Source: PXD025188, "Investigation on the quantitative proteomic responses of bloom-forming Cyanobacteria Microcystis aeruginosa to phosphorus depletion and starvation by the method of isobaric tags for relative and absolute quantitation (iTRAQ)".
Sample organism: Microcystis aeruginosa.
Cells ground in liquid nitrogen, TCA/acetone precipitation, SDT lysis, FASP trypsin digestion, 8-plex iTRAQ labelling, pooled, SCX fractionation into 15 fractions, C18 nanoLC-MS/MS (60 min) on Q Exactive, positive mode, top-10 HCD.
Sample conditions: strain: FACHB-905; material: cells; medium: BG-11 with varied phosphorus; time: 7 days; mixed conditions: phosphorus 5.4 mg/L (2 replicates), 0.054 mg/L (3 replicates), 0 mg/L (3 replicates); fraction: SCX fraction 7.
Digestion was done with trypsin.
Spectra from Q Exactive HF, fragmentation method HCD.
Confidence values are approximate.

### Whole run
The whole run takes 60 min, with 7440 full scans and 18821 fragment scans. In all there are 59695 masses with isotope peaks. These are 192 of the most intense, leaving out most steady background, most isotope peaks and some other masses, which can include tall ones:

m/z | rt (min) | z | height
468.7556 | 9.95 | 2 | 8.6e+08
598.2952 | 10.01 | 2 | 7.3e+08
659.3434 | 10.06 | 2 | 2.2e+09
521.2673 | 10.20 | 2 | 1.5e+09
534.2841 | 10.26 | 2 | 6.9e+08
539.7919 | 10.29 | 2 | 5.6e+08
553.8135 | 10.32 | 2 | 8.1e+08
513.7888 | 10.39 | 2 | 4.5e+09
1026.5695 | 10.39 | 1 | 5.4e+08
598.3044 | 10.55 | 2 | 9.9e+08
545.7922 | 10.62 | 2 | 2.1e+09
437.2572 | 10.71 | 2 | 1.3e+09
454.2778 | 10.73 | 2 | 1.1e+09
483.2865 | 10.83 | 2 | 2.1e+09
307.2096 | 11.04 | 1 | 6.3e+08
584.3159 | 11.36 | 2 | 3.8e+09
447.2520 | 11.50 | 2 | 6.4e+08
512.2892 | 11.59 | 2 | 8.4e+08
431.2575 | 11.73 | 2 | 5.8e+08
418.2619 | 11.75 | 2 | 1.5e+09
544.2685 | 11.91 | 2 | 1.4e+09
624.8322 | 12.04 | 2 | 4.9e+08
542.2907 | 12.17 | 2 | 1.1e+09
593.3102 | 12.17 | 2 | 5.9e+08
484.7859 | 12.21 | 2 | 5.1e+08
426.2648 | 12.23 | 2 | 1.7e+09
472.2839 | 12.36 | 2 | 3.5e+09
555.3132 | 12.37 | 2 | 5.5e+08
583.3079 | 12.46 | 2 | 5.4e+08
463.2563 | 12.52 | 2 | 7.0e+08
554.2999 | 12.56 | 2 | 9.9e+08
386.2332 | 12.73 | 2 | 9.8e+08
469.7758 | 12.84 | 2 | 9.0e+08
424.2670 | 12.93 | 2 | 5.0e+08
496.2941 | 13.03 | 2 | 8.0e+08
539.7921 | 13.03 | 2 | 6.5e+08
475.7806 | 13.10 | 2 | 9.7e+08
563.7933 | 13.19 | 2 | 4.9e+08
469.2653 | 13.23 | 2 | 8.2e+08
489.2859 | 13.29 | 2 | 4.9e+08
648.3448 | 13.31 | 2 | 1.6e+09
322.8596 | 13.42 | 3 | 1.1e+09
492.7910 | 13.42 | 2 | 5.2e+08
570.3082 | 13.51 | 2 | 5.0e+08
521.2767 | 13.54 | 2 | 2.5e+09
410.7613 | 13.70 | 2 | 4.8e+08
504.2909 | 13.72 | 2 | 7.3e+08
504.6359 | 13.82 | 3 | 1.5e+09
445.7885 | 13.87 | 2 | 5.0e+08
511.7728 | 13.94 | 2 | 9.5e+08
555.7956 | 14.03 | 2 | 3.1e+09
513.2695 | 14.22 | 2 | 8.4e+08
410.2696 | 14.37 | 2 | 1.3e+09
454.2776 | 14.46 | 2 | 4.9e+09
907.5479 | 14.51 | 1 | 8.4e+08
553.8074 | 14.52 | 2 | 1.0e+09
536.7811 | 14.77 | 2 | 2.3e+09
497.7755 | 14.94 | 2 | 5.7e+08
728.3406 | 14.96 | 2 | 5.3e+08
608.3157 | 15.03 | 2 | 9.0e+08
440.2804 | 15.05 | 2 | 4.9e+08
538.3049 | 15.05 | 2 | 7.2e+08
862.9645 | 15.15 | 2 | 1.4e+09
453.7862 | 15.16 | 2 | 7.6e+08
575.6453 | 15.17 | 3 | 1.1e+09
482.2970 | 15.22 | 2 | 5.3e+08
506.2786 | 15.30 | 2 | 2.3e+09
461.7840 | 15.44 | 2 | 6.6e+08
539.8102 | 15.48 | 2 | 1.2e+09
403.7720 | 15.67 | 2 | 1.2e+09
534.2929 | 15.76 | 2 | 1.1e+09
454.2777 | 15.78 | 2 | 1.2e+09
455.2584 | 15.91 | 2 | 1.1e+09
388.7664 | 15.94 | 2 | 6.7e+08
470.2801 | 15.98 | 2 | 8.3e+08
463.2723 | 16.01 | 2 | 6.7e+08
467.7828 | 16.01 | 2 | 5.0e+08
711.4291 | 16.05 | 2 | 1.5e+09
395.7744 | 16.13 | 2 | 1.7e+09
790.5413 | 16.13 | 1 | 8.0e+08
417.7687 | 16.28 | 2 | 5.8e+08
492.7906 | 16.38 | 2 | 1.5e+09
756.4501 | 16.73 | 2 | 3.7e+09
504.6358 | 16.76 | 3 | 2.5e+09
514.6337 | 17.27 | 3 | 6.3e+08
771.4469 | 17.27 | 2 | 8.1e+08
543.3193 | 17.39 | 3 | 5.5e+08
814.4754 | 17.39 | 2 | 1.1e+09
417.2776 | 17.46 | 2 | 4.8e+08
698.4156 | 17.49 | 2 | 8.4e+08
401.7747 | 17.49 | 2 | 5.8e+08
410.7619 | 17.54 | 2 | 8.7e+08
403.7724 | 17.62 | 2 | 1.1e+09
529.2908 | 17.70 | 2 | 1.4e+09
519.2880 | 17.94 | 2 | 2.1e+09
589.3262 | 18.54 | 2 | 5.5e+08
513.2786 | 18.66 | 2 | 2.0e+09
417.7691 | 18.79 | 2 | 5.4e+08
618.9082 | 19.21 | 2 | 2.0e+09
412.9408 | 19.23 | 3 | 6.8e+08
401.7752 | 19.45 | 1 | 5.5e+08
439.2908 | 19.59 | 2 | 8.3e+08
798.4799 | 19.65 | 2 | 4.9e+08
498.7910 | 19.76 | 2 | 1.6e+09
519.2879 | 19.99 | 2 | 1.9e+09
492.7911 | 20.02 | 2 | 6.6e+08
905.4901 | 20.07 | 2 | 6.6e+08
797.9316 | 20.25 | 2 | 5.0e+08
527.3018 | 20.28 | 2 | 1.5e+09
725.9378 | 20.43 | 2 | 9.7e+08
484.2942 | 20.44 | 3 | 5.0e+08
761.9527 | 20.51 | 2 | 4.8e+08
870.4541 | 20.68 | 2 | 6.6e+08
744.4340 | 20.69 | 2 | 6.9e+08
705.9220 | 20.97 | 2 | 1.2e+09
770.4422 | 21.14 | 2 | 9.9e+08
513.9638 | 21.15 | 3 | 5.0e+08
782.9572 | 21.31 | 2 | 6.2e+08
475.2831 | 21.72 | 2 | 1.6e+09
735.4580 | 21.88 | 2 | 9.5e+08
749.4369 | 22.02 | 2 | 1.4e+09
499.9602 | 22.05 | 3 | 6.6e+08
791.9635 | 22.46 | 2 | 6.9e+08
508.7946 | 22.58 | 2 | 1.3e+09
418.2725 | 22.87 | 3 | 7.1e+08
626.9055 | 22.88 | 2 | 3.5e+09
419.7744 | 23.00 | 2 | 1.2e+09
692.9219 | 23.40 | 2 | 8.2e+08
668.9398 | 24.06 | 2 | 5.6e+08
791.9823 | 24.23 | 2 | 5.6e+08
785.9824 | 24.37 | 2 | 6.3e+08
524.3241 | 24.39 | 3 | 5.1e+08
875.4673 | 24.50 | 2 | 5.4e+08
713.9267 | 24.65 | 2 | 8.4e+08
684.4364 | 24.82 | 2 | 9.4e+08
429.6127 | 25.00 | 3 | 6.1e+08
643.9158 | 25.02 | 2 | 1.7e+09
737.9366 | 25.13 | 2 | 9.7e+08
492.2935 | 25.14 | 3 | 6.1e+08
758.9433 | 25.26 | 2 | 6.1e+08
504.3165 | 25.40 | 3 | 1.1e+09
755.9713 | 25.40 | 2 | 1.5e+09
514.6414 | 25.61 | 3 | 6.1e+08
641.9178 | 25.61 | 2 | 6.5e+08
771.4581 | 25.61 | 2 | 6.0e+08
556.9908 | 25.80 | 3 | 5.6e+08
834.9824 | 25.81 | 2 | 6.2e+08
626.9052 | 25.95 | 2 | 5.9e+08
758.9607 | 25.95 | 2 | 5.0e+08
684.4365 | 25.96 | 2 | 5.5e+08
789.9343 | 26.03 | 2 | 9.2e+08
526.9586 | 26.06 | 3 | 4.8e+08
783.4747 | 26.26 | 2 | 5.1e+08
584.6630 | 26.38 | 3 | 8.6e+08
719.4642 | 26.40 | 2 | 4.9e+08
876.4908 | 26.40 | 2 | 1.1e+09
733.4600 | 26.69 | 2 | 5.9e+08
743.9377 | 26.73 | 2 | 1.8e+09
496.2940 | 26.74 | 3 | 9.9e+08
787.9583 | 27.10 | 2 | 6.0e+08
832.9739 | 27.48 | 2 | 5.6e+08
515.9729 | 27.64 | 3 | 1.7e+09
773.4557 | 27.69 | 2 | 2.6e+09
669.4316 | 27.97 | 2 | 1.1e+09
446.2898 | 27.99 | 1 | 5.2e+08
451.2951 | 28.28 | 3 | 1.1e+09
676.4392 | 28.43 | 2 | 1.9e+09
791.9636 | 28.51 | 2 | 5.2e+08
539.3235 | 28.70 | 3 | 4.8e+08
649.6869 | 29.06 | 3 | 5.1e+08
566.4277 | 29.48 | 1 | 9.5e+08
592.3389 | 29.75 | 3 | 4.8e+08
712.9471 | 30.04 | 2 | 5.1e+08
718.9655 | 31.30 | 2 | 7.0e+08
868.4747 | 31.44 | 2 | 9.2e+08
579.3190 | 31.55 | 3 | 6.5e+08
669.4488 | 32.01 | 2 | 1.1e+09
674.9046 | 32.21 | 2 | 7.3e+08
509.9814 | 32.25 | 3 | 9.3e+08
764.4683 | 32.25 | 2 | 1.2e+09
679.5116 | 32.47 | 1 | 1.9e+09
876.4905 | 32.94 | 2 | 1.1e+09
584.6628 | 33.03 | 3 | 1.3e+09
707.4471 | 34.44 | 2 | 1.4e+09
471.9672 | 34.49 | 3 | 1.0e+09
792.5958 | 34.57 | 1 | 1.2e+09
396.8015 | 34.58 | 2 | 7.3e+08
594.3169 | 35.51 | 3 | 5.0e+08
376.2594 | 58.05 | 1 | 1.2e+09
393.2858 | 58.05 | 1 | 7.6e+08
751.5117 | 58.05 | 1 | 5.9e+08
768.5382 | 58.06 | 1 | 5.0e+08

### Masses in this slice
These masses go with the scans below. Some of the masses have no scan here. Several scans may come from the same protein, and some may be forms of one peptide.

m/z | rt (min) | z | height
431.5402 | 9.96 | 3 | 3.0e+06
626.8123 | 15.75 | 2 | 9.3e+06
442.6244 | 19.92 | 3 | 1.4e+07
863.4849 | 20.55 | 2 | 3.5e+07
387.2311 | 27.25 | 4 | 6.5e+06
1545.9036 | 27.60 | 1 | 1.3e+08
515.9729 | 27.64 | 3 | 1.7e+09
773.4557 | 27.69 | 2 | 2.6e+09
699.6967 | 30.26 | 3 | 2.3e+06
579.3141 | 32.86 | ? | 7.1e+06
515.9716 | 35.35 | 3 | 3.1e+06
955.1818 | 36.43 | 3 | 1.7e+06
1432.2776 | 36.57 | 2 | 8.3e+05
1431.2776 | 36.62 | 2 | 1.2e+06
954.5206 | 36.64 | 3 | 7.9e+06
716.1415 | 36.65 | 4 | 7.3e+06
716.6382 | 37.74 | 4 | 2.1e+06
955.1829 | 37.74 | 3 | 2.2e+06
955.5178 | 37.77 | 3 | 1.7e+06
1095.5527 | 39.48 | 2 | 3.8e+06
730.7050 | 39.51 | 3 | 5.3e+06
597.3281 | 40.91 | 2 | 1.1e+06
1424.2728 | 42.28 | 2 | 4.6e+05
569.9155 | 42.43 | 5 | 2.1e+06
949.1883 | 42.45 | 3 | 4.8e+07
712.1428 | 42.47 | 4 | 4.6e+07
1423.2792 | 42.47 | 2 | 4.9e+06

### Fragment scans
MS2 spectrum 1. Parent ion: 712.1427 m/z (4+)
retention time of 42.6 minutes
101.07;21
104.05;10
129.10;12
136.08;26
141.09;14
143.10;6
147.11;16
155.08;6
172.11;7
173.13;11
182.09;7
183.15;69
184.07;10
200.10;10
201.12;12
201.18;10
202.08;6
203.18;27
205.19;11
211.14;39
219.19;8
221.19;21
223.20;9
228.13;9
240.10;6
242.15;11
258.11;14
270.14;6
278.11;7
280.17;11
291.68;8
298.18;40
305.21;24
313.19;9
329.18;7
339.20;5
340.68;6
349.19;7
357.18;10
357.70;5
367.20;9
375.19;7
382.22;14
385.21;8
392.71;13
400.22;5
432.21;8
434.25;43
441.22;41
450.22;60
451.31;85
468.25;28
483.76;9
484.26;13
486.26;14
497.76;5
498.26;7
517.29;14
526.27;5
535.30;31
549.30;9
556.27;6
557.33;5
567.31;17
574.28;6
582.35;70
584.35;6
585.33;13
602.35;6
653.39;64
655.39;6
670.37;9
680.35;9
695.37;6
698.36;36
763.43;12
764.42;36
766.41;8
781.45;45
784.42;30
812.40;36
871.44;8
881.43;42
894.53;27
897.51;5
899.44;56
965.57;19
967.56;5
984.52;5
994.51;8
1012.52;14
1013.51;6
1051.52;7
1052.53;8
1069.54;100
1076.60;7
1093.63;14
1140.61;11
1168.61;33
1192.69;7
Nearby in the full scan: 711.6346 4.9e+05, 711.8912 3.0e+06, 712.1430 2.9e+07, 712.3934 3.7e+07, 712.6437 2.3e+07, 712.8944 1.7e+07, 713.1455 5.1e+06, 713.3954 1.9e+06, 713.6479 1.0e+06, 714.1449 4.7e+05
Proposed peptide: [+304.2054]-ETYNSLGVPISSTVQAIQAMK[+304.2054]
How sure: near certain, 99%
Source protein: Allophycocyanin beta subunit (apcB, B0JRU8)
Peaks accounted for: 1069.54 -> b7, 451.31 -> y1, 582.35 -> y2, 183.15 -> int. PI-CO, 653.39 -> y3, 899.44 -> b5, 781.45 -> y4, 434.25 -> b1, 881.43 -> b5-H2O, 298.18 -> int. PIS, 211.14 -> int. PI, 812.40 -> b4, 764.42 -> y4-NH3, 698.36 -> b3, 1168.61 -> b8, 535.30 -> b2, 894.53 -> y5, 136.08 -> immonium Y, 101.07 -> immonium Q, 965.57 -> y6, 1093.63 -> y7, 517.29 -> b2-H2O, 1012.52 -> b6, 201.12 -> int. SL, 763.43 -> y4-H2O, 242.15 -> int. IQ, 173.13 -> int. SL-CO, 1140.61 -> a8, 280.17 -> int. PIS-H2O, 200.10 -> int. QA, 104.05 -> immonium M, 184.07 -> int. NS-H2O, 670.37 -> a3, 680.35 -> b3-H2O, 228.13 -> int. VQ, 994.51 -> b6-H2O, 871.44 -> a5, 291.68 -> y2 2+, 1052.53 -> b7-H2O 13C, 385.21 -> int. PISS, 1051.52 -> b7-H2O, 172.11 -> int. QA-CO, 1076.60 -> y7-NH3, 1192.69 -> y8, 278.11 -> int. YN, 375.19 -> int. SSTV, 329.18 -> int. TVQ, 202.08 -> int. NS, 400.22 -> int. TVQA, 984.52 -> a6

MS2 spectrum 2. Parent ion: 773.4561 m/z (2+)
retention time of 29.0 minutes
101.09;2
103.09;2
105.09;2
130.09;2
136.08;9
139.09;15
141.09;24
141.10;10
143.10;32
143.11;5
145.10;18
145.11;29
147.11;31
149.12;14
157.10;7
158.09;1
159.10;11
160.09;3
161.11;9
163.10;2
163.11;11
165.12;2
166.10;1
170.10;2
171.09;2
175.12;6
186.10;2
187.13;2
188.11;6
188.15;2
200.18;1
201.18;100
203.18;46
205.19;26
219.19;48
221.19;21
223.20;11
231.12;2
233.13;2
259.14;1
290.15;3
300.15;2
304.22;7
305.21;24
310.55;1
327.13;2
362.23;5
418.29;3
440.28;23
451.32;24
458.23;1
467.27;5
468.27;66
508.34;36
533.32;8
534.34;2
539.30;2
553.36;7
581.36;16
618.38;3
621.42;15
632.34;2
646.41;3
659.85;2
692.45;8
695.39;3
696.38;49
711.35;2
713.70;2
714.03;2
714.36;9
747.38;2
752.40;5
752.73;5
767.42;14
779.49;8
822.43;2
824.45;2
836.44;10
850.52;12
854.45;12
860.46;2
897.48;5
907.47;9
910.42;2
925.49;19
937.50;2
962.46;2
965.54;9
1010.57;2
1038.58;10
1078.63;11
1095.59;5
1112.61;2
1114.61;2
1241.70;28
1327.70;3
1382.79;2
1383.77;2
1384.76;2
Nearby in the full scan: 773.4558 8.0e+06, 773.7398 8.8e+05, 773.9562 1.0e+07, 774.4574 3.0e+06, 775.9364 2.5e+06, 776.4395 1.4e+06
Proposed peptide: [+304.2054]-YLDASALGK[+304.2054]
How sure: near certain, 99%
Source protein: Allophycocyanin beta subunit (apcB, B0JRU8)
Peaks accounted for: 468.27 -> b1, 696.38 -> b3, 508.34 -> y2, 305.21 -> cleaved tag, 451.32 -> y1, 440.28 -> a1, 925.49 -> b6, 581.36 -> b2, 621.42 -> y3, 767.42 -> b4, 854.45 -> b5, 850.52 -> y6, 1078.63 -> y8, 836.44 -> b5-H2O, 1038.58 -> b7, 907.47 -> b6-H2O, 136.08 -> immonium Y, 965.54 -> y7, 692.45 -> y4, 779.49 -> y5, 553.36 -> a2, 1095.59 -> b8, 300.15 -> int. LDA, 1010.57 -> a7

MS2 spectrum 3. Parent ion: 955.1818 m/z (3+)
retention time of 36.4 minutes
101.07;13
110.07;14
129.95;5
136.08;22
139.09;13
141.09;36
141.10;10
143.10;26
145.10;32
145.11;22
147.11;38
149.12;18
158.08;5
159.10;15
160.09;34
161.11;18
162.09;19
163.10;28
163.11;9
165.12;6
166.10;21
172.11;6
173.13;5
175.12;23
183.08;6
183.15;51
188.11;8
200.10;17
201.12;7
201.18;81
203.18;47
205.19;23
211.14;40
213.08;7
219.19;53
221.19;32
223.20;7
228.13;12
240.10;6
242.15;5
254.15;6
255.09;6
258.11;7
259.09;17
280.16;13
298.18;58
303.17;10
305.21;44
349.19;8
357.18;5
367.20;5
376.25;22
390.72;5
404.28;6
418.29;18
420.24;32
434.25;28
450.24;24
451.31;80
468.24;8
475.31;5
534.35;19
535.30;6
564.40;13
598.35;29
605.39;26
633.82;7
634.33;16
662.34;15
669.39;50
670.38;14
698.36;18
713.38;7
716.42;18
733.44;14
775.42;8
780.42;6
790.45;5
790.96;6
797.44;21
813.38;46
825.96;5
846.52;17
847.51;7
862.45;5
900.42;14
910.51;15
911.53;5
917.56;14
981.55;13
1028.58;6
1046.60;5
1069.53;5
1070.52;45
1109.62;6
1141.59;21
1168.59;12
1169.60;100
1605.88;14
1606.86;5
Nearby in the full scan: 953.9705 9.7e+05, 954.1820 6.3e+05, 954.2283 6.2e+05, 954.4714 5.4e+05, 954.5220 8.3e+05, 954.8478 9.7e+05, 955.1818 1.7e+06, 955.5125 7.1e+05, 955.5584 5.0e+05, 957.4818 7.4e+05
Proposed peptide: [+304.2054]-ETYN[+0.9840]SLGVPISSTVQAIQAM[+15.9949]K[+304.2054] at M+1
How sure: very likely, 90%
Source protein: Allophycocyanin beta subunit (apcB, B0JRU8)
Peaks accounted for: 1169.60 -> b8, 451.31 -> y1, 298.18 -> int. PIS, 669.39 -> y3, 813.38 -> b4, 1070.52 -> b7, 305.21 -> cleaved tag, 598.35 -> y2, 434.25 -> b1, 605.39 -> y3-CH4SO, 136.08 -> immonium Y, 797.44 -> y4, 1141.59 -> a8, 534.35 -> y2-CH4SO, 698.36 -> b3, 846.52 -> y5-CH4SO, 910.51 -> y5, 900.42 -> b5, 670.38 -> a3, 981.55 -> y6, 280.16 -> int. PIS-H2O, 101.07 -> immonium Q, 780.42 -> y4-NH3, 535.30 -> b2, 254.15 -> int. GVP, 1109.62 -> y7, 390.72 -> y4-NH3 2+

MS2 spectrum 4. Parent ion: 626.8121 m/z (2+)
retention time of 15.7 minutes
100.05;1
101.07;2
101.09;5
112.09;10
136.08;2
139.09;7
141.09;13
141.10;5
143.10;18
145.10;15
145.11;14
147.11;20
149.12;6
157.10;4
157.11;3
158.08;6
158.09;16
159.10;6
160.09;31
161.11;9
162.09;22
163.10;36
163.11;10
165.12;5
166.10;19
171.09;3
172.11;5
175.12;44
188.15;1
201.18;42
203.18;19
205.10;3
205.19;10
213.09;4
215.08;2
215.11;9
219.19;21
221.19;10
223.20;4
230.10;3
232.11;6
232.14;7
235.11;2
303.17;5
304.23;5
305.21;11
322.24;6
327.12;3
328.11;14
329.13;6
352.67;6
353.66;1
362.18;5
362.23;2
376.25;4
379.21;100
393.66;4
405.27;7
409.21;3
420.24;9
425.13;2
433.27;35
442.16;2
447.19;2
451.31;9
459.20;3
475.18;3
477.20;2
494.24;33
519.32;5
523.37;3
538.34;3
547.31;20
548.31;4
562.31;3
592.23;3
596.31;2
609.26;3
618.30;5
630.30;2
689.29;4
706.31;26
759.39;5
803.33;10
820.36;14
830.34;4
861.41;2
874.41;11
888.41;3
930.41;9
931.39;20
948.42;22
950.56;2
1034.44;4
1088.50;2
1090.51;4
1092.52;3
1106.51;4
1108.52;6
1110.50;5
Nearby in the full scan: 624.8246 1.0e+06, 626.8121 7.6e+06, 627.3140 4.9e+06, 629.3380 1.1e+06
Proposed peptide: [+304.2054]-QNPDDFGR
How sure: near certain, 99%
Source protein: Radical SAM core domain-containing protein (MAE_11090, B0JSN7)
Peaks accounted for: 379.21 -> y3, 175.12 -> y1, 433.27 -> b1, 494.24 -> y4, 706.31 -> y6, 547.31 -> b2, 158.09 -> y1-NH3, 820.36 -> y7, 328.11 -> int. PDD, 874.41 -> b5, 112.09 -> immonium R-NH3, 803.33 -> y7-NH3, 215.11 -> y2-NH3, 405.27 -> a1, 232.14 -> y2, 362.18 -> y3-NH3, 519.32 -> a2, 759.39 -> b4, 618.30 -> precursor-NH3 2+, 689.29 -> y6-NH3, 592.23 -> y5-NH3, 609.26 -> y5, 157.11 -> y1-H2O, 475.18 -> int. PDDF, 442.16 -> int. NPDD, 477.20 -> y4-NH3, 101.07 -> immonium Q, 353.66 -> y6 2+

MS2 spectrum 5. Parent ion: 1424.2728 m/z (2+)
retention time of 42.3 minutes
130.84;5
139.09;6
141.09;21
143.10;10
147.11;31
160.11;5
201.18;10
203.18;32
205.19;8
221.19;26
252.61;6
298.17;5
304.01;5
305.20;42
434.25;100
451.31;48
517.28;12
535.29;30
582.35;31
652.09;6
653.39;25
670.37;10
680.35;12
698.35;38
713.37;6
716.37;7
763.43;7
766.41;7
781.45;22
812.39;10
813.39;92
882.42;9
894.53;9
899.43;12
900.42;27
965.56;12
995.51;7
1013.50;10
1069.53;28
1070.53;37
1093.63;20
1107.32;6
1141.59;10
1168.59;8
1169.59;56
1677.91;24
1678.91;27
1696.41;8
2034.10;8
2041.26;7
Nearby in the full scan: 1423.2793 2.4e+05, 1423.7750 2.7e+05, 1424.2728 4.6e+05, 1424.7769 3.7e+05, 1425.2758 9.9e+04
Proposed peptide: [+304.2054]-ETYN[+0.9840]SLGVPISSTVQAIQAMK[+304.2054] at M+1
How sure: very likely, 90%
Source protein: Allophycocyanin beta subunit (apcB, B0JRU8)
Peaks accounted for: 434.25 -> b1, 813.39 -> b4, 1169.59 -> b8, 451.31 -> y1, 698.35 -> b3, 1070.53 -> b7, 582.35 -> y2, 535.29 -> b2, 1678.91 -> y13 13C, 900.42 -> b5, 653.39 -> y3, 1677.91 -> y13, 781.45 -> y4, 1093.63 -> y7, 517.28 -> b2-H2O, 680.35 -> b3-H2O, 965.56 -> y6, 670.37 -> a3, 1013.50 -> b6, 1141.59 -> a8, 894.53 -> y5, 882.42 -> b5-H2O, 763.43 -> y4-H2O, 298.17 -> int. PIS

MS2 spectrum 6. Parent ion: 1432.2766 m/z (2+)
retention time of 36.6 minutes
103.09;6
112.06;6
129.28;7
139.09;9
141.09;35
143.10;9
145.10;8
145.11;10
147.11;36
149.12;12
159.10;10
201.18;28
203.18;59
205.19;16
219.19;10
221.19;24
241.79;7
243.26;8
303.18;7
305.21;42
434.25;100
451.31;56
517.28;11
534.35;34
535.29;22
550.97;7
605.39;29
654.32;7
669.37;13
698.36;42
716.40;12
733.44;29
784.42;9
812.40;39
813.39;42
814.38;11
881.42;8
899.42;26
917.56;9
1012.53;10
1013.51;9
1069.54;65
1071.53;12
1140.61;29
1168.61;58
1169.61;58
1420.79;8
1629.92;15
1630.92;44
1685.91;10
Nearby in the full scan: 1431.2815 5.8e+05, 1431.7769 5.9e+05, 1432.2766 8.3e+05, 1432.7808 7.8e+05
Proposed peptide: [+304.2054]-ETYNSLGVPISSTVQAIQAM[+15.9949]K[+304.2054] at M+2
How sure: likely, 80%
Source protein: Allophycocyanin beta subunit (apcB, B0JRU8), if the peptide is right
Peaks accounted for: 434.25 -> b1, 1069.54 -> b7, 1169.61 -> b8 13C, 1168.61 -> b8, 451.31 -> y1, 1630.92 -> y13-CH4SO 13C, 698.36 -> b3, 812.40 -> b4, 534.35 -> y2-CH4SO, 605.39 -> y3-CH4SO, 1140.61 -> a8, 733.44 -> y4-CH4SO, 899.42 -> b5, 535.29 -> b2, 1629.92 -> y13-CH4SO, 669.37 -> y3, 517.28 -> b2-H2O, 1012.53 -> b6, 917.56 -> y6-CH4SO, 881.42 -> b5-H2O

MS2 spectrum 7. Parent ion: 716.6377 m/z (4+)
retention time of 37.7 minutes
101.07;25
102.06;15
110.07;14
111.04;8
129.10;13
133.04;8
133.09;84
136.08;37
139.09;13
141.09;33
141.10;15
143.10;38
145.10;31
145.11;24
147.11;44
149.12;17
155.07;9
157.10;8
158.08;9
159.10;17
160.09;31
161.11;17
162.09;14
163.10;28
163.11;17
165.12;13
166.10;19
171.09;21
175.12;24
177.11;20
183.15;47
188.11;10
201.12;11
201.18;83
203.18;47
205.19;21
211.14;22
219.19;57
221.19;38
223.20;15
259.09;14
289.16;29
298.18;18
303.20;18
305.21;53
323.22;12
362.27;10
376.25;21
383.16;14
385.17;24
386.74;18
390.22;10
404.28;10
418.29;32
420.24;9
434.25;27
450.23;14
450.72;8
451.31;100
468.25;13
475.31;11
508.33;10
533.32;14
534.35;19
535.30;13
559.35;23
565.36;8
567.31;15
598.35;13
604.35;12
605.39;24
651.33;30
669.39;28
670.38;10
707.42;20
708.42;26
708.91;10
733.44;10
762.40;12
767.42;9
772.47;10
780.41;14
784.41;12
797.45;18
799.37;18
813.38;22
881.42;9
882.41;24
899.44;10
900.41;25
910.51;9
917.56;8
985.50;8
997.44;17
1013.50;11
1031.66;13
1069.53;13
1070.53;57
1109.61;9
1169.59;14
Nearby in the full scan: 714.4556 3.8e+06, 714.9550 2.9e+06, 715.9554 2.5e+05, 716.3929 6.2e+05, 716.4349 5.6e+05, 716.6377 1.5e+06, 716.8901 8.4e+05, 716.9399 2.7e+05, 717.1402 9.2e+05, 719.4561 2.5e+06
Proposed peptide: [+304.2054]-ETYN[+0.9840]SLGVPISSTVQAIQAM[+15.9949]K[+304.2054] at M+1
How sure: very likely, 90%
Source protein: Allophycocyanin beta subunit (apcB, B0JRU8)
Peaks accounted for: 451.31 -> y1, 1070.53 -> b7, 305.21 -> cleaved tag, 136.08 -> immonium Y, 669.39 -> y3, 434.25 -> b1, 101.07 -> immonium Q, 900.41 -> b5, 605.39 -> y3-CH4SO, 882.41 -> b5-H2O, 813.38 -> b4, 534.35 -> y2-CH4SO, 797.45 -> y4, 102.06 -> immonium E, 780.41 -> y4-NH3, 1169.59 -> b8, 535.30 -> b2, 598.35 -> y2, 1013.50 -> b6, 670.38 -> a3, 733.44 -> y4-CH4SO, 1109.61 -> y7, 910.51 -> y5, 917.56 -> y6-CH4SO, 985.50 -> a6

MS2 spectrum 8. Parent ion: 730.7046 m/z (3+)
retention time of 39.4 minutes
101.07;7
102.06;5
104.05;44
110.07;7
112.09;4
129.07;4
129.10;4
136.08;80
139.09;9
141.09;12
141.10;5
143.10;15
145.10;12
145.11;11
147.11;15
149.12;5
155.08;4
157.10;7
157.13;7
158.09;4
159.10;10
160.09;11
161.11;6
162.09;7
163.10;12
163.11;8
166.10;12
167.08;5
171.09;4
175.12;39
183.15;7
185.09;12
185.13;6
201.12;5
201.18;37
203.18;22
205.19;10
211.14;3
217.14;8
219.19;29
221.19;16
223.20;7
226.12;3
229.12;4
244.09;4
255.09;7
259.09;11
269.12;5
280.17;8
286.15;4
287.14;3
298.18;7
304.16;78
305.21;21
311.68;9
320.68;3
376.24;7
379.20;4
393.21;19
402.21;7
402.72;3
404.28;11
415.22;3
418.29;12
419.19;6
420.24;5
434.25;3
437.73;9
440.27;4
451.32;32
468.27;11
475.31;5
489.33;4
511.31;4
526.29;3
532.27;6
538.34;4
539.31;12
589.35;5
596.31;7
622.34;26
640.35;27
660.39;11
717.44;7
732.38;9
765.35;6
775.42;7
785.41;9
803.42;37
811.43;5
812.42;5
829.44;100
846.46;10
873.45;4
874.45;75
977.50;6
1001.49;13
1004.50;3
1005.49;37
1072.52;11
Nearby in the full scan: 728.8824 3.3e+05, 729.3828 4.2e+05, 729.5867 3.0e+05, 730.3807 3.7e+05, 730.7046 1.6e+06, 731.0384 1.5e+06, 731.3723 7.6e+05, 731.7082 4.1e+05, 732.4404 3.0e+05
Proposed peptide: [+304.2054]-YATYAMLAGDPSILDER
How sure: near certain, 99%
Source protein: Allophycocyanin beta subunit (apcB, B0JRU8)
Peaks accounted for: 829.44 -> y7, 136.08 -> immonium Y, 304.16 -> y2, 874.45 -> b5, 104.05 -> immonium M, 175.12 -> y1, 803.42 -> b4, 1005.49 -> b6, 640.35 -> b3, 622.34 -> b3-H2O, 1001.49 -> y9, 185.09 -> int. PS, 539.31 -> b2, 1072.52 -> y10, 468.27 -> b1, 846.46 -> a5, 732.38 -> y6, 785.41 -> b4-H2O, 280.17 -> int. PSI-H2O, 157.10 -> int. PS-CO, 298.18 -> int. PSI, 101.07 -> int. AG-CO, 775.42 -> a4, 157.13 -> int. LA-CO, 532.27 -> y4, 977.50 -> a6, 419.19 -> y3, 185.13 -> int. LA, 812.42 -> y7-NH3, 102.06 -> immonium E, 167.08 -> int. PS-H2O, 201.12 -> int. SI, 811.43 -> y7-H2O, 440.27 -> a1, 286.15 -> y2-H2O, 158.09 -> y1-NH3, 229.12 -> int. LD, 129.07 -> int. AG, 244.09 -> int. AGD, 112.09 -> immonium R-NH3, 511.31 -> a2, 287.14 -> y2-NH3, 526.29 -> int. PSILD, 415.22 -> y7 2+

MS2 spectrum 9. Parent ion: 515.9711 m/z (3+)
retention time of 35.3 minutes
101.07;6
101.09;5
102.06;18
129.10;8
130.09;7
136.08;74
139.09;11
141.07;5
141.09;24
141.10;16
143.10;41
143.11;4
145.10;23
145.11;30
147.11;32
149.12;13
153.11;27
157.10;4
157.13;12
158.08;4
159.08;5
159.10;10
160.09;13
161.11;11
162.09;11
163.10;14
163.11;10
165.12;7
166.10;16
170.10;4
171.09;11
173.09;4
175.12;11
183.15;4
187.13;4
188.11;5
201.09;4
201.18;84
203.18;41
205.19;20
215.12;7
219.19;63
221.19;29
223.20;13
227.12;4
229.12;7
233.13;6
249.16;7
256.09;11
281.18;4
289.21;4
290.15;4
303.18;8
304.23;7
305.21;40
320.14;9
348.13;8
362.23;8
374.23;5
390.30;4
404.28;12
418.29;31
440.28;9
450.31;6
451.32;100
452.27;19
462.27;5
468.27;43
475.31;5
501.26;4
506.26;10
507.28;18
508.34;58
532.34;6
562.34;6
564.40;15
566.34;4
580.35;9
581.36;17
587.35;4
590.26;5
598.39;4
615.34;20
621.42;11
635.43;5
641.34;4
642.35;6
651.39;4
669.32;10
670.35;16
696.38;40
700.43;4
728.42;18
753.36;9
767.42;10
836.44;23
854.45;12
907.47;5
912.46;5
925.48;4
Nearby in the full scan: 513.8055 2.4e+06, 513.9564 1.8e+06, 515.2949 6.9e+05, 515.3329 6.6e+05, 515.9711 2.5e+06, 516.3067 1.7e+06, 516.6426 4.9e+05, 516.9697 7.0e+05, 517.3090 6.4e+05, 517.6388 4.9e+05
Same neutral mass as scan 2, at another charge, but 6 min later. Recurring here: that scan's b2, b3, b4, b5, b6, y1, y2 and y3.
Proposed peptide: [+304.2054]-YLDASALGK[+304.2054]
How sure: near certain, 99%
Source protein: Allophycocyanin beta subunit (apcB, B0JRU8)
Peaks accounted for: 451.32 -> y1, 136.08 -> immonium Y, 508.34 -> y2, 468.27 -> b1, 305.21 -> cleaved tag, 696.38 -> b3, 836.44 -> b5-H2O, 581.36 -> b2, 854.45 -> b5, 621.42 -> y3, 767.42 -> b4, 440.28 -> a1, 907.47 -> b6-H2O, 925.48 -> b6

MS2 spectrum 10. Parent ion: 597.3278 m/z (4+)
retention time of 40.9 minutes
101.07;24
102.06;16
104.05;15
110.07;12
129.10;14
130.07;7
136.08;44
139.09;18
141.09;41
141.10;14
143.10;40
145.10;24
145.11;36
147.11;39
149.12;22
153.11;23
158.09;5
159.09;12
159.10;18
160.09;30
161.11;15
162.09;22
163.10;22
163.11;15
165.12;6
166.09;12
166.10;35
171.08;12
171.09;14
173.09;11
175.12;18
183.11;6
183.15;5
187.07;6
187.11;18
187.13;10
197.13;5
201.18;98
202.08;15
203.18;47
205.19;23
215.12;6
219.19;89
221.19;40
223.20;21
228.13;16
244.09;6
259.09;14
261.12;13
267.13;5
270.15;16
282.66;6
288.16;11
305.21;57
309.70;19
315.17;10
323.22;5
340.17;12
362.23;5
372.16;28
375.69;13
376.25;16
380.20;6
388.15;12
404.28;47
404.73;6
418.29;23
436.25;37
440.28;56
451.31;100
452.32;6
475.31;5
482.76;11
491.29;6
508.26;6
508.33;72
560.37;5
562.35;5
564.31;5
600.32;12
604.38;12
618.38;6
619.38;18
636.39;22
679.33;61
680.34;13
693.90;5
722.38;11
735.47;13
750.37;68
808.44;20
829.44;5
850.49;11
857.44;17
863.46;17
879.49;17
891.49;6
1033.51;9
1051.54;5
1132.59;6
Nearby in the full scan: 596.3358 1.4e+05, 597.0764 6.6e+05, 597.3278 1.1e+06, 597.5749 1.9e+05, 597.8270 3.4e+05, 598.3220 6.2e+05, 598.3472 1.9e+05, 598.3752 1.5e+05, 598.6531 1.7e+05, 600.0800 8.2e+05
Proposed peptide: [+304.2054]-MQDAITSVINSADVQGK[+304.2054] at M+1
How sure: very likely, 95%
Source protein: Allophycocyanin beta subunit (apcB, B0JRU8)
Peaks accounted for: 451.31 -> y1, 508.33 -> y2, 750.37 -> b4, 679.33 -> b3, 436.25 -> b1, 101.07 -> immonium Q, 636.39 -> y3, 619.38 -> y3-NH3, 863.46 -> b5, 270.15 -> int. TSV-H2O, 104.05 -> immonium M, 735.47 -> y4, 850.49 -> y5, 288.16 -> int. TSV, 315.17 -> int. INS, 1033.51 -> b7-H2O, 618.38 -> y3-H2O, 1132.59 -> b8-H2O, 564.31 -> b2, 1051.54 -> b7

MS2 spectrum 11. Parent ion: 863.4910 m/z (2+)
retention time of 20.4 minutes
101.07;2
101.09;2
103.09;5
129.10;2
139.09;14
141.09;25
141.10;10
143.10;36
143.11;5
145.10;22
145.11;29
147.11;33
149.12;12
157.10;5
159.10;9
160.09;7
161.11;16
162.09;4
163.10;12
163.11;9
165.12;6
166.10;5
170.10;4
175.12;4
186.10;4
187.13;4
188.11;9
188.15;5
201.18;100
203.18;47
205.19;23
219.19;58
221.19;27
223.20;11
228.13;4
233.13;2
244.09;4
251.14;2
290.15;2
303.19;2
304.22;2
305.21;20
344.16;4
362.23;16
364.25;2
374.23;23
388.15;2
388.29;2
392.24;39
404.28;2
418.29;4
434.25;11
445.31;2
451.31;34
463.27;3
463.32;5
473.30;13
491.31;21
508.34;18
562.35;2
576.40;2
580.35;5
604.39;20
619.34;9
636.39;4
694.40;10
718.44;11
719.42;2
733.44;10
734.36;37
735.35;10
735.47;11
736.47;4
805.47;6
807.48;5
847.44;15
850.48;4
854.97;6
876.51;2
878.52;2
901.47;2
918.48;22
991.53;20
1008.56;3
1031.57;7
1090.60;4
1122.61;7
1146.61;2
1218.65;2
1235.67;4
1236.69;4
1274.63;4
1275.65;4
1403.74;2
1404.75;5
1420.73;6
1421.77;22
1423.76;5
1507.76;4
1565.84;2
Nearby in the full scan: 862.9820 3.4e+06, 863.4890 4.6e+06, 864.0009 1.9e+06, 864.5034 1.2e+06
Proposed peptide: [+304.2054]-SVINSADVQGK[+304.2054]
How sure: near certain, 99%
Source protein: Allophycocyanin beta subunit (apcB, B0JRU8)
Peaks accounted for: 392.24 -> b1, 451.31 -> y1, 491.31 -> b2, 991.53 -> b7, 604.39 -> b3, 305.21 -> cleaved tag, 508.34 -> y2, 473.30 -> b2-H2O, 718.44 -> b4, 735.47 -> y4, 1122.61 -> y8, 805.47 -> b5, 854.97 -> precursor-NH3 2+, 463.32 -> a2, 636.39 -> y3, 1235.67 -> y9, 1090.60 -> b8, 850.48 -> y5, 1008.56 -> y7, 876.51 -> b6, 1218.65 -> b9, 576.40 -> a3, 364.25 -> a1, 101.07 -> immonium Q

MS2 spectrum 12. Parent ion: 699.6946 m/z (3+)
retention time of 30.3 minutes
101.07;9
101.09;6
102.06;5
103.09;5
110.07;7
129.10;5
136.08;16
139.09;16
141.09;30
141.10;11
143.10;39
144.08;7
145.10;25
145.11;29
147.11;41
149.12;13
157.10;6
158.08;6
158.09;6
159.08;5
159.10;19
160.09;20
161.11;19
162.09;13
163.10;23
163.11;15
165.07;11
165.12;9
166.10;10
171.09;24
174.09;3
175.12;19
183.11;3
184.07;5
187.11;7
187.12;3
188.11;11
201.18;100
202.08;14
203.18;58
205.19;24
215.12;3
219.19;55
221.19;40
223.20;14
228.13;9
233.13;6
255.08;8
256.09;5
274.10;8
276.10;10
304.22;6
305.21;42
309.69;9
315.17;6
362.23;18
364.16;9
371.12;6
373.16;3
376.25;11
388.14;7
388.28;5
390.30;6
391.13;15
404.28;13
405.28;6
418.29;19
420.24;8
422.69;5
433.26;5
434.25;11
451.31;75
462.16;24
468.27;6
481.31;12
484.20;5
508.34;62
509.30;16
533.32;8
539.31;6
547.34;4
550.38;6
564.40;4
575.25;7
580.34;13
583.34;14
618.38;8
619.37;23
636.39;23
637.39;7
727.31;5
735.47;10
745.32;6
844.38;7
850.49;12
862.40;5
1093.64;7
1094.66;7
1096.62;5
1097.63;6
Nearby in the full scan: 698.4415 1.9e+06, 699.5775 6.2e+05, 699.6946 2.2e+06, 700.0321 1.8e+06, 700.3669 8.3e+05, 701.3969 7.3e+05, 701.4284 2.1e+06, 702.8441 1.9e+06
Relative to scan 11, this peptide measures about 371.09 Da heavier. Shared peaks include scan 11's y1, y2, y3, y4 and y5. Moved by the same mass: scan 11's b2 to 862.40 (b8 here).
Proposed peptide: M[+15.9949]QDAITSVINSADVQGK[+304.2054]
How sure: near certain, 99%
Source protein: Allophycocyanin beta subunit (apcB, B0JRU8)
Peaks accounted for: 451.31 -> y1, 508.34 -> y2, 462.16 -> b4, 619.37 -> y3-NH3, 636.39 -> y3, 391.13 -> b3, 850.49 -> y5, 276.10 -> b2, 735.47 -> y4, 101.07 -> immonium Q, 575.25 -> b5, 844.38 -> b8-H2O, 745.32 -> b7-H2O, 862.40 -> b8

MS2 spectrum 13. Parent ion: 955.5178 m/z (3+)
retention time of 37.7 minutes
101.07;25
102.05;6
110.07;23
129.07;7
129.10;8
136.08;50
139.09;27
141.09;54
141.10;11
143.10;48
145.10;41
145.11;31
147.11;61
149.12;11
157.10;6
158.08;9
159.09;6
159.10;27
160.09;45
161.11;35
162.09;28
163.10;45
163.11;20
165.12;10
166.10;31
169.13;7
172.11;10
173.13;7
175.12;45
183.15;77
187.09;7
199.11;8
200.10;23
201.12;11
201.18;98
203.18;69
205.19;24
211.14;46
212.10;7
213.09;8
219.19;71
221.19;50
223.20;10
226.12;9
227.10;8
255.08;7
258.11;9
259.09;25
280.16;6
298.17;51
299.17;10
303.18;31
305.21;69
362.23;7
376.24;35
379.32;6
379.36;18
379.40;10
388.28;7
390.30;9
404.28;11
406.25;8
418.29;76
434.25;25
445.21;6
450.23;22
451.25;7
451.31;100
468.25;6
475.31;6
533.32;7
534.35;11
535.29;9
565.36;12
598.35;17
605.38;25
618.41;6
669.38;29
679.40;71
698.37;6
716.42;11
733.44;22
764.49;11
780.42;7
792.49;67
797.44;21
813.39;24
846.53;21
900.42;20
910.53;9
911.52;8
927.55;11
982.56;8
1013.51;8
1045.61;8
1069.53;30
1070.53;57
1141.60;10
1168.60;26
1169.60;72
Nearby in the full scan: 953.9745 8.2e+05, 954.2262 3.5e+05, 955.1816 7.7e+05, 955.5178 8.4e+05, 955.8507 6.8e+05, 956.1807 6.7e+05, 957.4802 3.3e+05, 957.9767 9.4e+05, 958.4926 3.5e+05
Proposed peptide: [+304.2054]-ETYN[+0.9840]SLGVPISSTVQAIQAM[+15.9949]K[+304.2054] at M+2
How sure: very likely, 85%
Source protein: Allophycocyanin beta subunit (apcB, B0JRU8)
Peaks accounted for: 451.31 -> y1, 1169.60 -> b8, 1070.53 -> b7, 136.08 -> immonium Y, 669.38 -> y3, 101.07 -> immonium Q, 434.25 -> b1, 813.39 -> b4, 733.44 -> y4-CH4SO, 846.53 -> y5-CH4SO, 797.44 -> y4, 900.42 -> b5, 598.35 -> y2, 1141.60 -> a8, 535.29 -> b2, 910.53 -> y5, 406.25 -> a1, 1013.51 -> b6, 780.42 -> y4-NH3, 102.05 -> immonium E, 698.37 -> b3

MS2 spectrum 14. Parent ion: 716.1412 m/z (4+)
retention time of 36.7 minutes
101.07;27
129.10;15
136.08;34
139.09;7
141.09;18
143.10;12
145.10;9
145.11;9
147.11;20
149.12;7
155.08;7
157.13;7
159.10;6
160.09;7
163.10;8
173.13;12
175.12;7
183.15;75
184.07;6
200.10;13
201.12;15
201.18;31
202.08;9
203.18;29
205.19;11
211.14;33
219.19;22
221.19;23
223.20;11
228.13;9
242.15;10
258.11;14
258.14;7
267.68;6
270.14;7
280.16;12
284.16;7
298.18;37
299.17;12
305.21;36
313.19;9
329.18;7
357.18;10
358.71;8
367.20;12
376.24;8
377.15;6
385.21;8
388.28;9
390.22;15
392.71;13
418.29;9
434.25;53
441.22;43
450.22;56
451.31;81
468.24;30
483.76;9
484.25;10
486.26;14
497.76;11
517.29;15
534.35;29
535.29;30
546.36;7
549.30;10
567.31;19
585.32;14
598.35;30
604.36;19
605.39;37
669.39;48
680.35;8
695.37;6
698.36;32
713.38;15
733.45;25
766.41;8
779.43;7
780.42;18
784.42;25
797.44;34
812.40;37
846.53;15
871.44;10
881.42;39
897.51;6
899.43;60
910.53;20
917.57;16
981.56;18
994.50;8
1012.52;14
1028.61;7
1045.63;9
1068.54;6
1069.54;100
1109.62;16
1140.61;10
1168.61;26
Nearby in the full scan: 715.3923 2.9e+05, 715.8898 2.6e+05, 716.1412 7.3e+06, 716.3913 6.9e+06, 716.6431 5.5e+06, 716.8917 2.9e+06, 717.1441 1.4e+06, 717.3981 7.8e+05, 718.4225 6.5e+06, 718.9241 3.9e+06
Relative to scan 1, the neutral mass is about 15.99 Da heavier. The peaks in common include scan 1's b2, b3, b4, b5, b6, b7, b8 and y1. Moved by the same mass: that scan's y2 to 598.35, y3 to 669.39, y4 to 797.44, y5 to 910.53, y6 to 981.56.
Proposed peptide: [+304.2054]-ETYNSLGVPISSTVQAIQAM[+15.9949]K[+304.2054]
How sure: near certain, 99%
Source protein: Allophycocyanin beta subunit (apcB, B0JRU8)
Peaks accounted for: 1069.54 -> b7, 451.31 -> y1, 899.43 -> b5, 434.25 -> b1, 669.39 -> y3, 881.42 -> b5-H2O, 298.18 -> int. PIS, 605.39 -> y3-CH4SO, 812.40 -> b4, 305.21 -> cleaved tag, 797.44 -> y4, 136.08 -> immonium Y, 698.36 -> b3, 598.35 -> y2, 535.29 -> b2, 534.35 -> y2-CH4SO, 101.07 -> immonium Q, 1168.61 -> b8, 733.45 -> y4-CH4SO, 910.53 -> y5, 780.42 -> y4-NH3, 981.56 -> y6, 1109.62 -> y7, 917.57 -> y6-CH4SO, 846.53 -> y5-CH4SO, 517.29 -> b2-H2O, 585.32 -> int. PISSTV, 1012.52 -> b6, 280.16 -> int. PIS-H2O, 871.44 -> a5, 1140.61 -> a8, 313.19 -> int. QAI, 1045.63 -> y7-CH4SO, 385.21 -> int. PISS, 680.35 -> b3-H2O, 994.50 -> b6-H2O, 329.18 -> int. TVQ, 779.43 -> y4-H2O, 258.14 -> int. SLG

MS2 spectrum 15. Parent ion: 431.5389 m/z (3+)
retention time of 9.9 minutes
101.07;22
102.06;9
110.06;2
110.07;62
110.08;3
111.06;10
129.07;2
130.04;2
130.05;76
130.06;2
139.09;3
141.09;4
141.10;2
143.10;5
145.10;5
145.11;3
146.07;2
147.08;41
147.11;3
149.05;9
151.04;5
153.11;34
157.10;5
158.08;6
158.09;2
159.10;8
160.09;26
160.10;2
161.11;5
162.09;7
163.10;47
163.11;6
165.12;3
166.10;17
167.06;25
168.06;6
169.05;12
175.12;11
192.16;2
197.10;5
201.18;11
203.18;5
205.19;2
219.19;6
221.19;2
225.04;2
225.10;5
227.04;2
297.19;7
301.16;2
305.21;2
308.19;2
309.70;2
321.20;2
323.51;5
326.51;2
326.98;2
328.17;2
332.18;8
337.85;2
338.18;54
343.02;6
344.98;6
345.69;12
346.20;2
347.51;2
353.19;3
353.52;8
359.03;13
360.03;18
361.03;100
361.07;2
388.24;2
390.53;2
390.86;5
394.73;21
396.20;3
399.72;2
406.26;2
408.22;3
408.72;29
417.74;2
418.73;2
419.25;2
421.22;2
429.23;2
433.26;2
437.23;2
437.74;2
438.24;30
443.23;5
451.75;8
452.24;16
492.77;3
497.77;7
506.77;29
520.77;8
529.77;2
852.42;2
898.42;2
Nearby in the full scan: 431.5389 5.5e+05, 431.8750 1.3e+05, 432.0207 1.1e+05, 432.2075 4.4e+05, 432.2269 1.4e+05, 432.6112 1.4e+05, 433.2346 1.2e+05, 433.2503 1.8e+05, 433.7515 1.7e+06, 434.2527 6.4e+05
Proposed peptide: none found

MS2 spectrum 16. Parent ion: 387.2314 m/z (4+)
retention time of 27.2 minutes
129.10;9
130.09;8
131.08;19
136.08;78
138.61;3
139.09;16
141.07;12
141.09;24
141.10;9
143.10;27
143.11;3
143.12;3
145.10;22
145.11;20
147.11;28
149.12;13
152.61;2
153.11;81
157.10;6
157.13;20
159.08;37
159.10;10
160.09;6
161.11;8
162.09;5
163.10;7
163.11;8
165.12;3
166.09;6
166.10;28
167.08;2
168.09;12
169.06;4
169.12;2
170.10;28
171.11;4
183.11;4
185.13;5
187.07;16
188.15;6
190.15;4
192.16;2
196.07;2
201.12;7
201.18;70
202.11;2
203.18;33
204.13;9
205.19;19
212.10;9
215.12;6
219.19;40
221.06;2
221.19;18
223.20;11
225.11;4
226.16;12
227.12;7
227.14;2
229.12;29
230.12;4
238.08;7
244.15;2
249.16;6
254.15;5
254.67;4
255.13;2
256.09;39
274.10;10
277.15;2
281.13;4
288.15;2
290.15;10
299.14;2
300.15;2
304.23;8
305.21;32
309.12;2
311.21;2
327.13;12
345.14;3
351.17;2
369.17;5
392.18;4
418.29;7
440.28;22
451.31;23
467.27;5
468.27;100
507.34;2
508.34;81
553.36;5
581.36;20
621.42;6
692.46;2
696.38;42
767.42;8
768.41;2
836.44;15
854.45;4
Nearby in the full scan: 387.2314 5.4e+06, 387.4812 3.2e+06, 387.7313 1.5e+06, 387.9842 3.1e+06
The same neutral mass as scan 2, at another charge, but 2 min earlier. The peaks in common include scan 2's b2, b3, b4, b5, y1, y2, y3 and y4.
Proposed peptide: [+304.2054]-YLDASALGK[+304.2054]
How sure: near certain, 99%
Source protein: Allophycocyanin beta subunit (apcB, B0JRU8)
Peaks accounted for: 468.27 -> b1, 508.34 -> y2, 136.08 -> immonium Y, 696.38 -> b3, 256.09 -> int. DAS-H2O, 305.21 -> cleaved tag, 451.31 -> y1, 440.28 -> a1, 581.36 -> b2, 836.44 -> b5-H2O, 226.16 -> y1 2+, 274.10 -> int. DAS, 767.42 -> b4, 621.42 -> y3, 553.36 -> a2, 254.67 -> y2 2+, 854.45 -> b5, 345.14 -> int. DASA, 300.15 -> int. LDA, 311.21 -> y3 2+, 692.46 -> y4

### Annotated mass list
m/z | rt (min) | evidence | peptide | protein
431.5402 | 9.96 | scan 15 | unlabelled | -
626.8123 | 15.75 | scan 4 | [+304.2054]-QNPDDFGR | Radical SAM core domain-containing protein (B0JSN7)
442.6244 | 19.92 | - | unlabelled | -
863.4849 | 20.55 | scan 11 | [+304.2054]-SVINSADVQGK[+304.2054] | apcB
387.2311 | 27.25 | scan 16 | [+304.2054]-YLDASALGK[+304.2054] | apcB
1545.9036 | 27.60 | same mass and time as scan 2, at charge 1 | [+304.2054]-YLDASALGK[+304.2054] | apcB
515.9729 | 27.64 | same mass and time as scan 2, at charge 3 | [+304.2054]-YLDASALGK[+304.2054] | apcB
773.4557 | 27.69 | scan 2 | [+304.2054]-YLDASALGK[+304.2054] | apcB
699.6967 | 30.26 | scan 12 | M[+15.9949]QDAITSVINSADVQGK[+304.2054] | apcB
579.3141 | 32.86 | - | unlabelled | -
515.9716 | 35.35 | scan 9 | [+304.2054]-YLDASALGK[+304.2054] | apcB
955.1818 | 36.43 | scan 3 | [+304.2054]-ETYN[+0.9840]SLGVPISSTVQAIQAM[+15.9949]K[+304.2054] at M+1 | apcB
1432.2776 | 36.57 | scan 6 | [+304.2054]-ETYNSLGVPISSTVQAIQAM[+15.9949]K[+304.2054] at M+2 (uncertain) | apcB, if the peptide is right
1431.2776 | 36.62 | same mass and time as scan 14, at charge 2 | [+304.2054]-ETYNSLGVPISSTVQAIQAM[+15.9949]K[+304.2054] | apcB
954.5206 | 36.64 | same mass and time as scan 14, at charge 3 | [+304.2054]-ETYNSLGVPISSTVQAIQAM[+15.9949]K[+304.2054] | apcB
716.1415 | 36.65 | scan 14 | [+304.2054]-ETYNSLGVPISSTVQAIQAM[+15.9949]K[+304.2054] | apcB
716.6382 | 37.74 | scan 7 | [+304.2054]-ETYN[+0.9840]SLGVPISSTVQAIQAM[+15.9949]K[+304.2054] at M+1 | apcB
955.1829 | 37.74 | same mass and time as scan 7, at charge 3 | [+304.2054]-ETYN[+0.9840]SLGVPISSTVQAIQAM[+15.9949]K[+304.2054] at M+1 | apcB
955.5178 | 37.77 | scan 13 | [+304.2054]-ETYN[+0.9840]SLGVPISSTVQAIQAM[+15.9949]K[+304.2054] at M+2 | apcB
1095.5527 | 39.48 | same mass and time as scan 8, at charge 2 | [+304.2054]-YATYAMLAGDPSILDER | apcB
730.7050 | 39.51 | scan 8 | [+304.2054]-YATYAMLAGDPSILDER | apcB
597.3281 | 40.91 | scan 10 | [+304.2054]-MQDAITSVINSADVQGK[+304.2054] at M+1 | apcB
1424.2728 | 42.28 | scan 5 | [+304.2054]-ETYN[+0.9840]SLGVPISSTVQAIQAMK[+304.2054] at M+1 | apcB
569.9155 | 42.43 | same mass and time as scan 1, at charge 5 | [+304.2054]-ETYNSLGVPISSTVQAIQAMK[+304.2054] | apcB
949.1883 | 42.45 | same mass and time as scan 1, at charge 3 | [+304.2054]-ETYNSLGVPISSTVQAIQAMK[+304.2054] | apcB
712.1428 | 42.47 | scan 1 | [+304.2054]-ETYNSLGVPISSTVQAIQAMK[+304.2054] | apcB
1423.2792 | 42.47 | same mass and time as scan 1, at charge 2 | [+304.2054]-ETYNSLGVPISSTVQAIQAMK[+304.2054] | apcB

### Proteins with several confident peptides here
- Scans 1, 2, 3, 5, 7, 8, 9, 10, 11, 12, 13, 14 and 16: 5 peptides of Allophycocyanin beta subunit (apcB, B0JRU8). These scans cover residues 1-26, 91-107 and 114-134 of its 161 residues. Scan 6 may belong here too.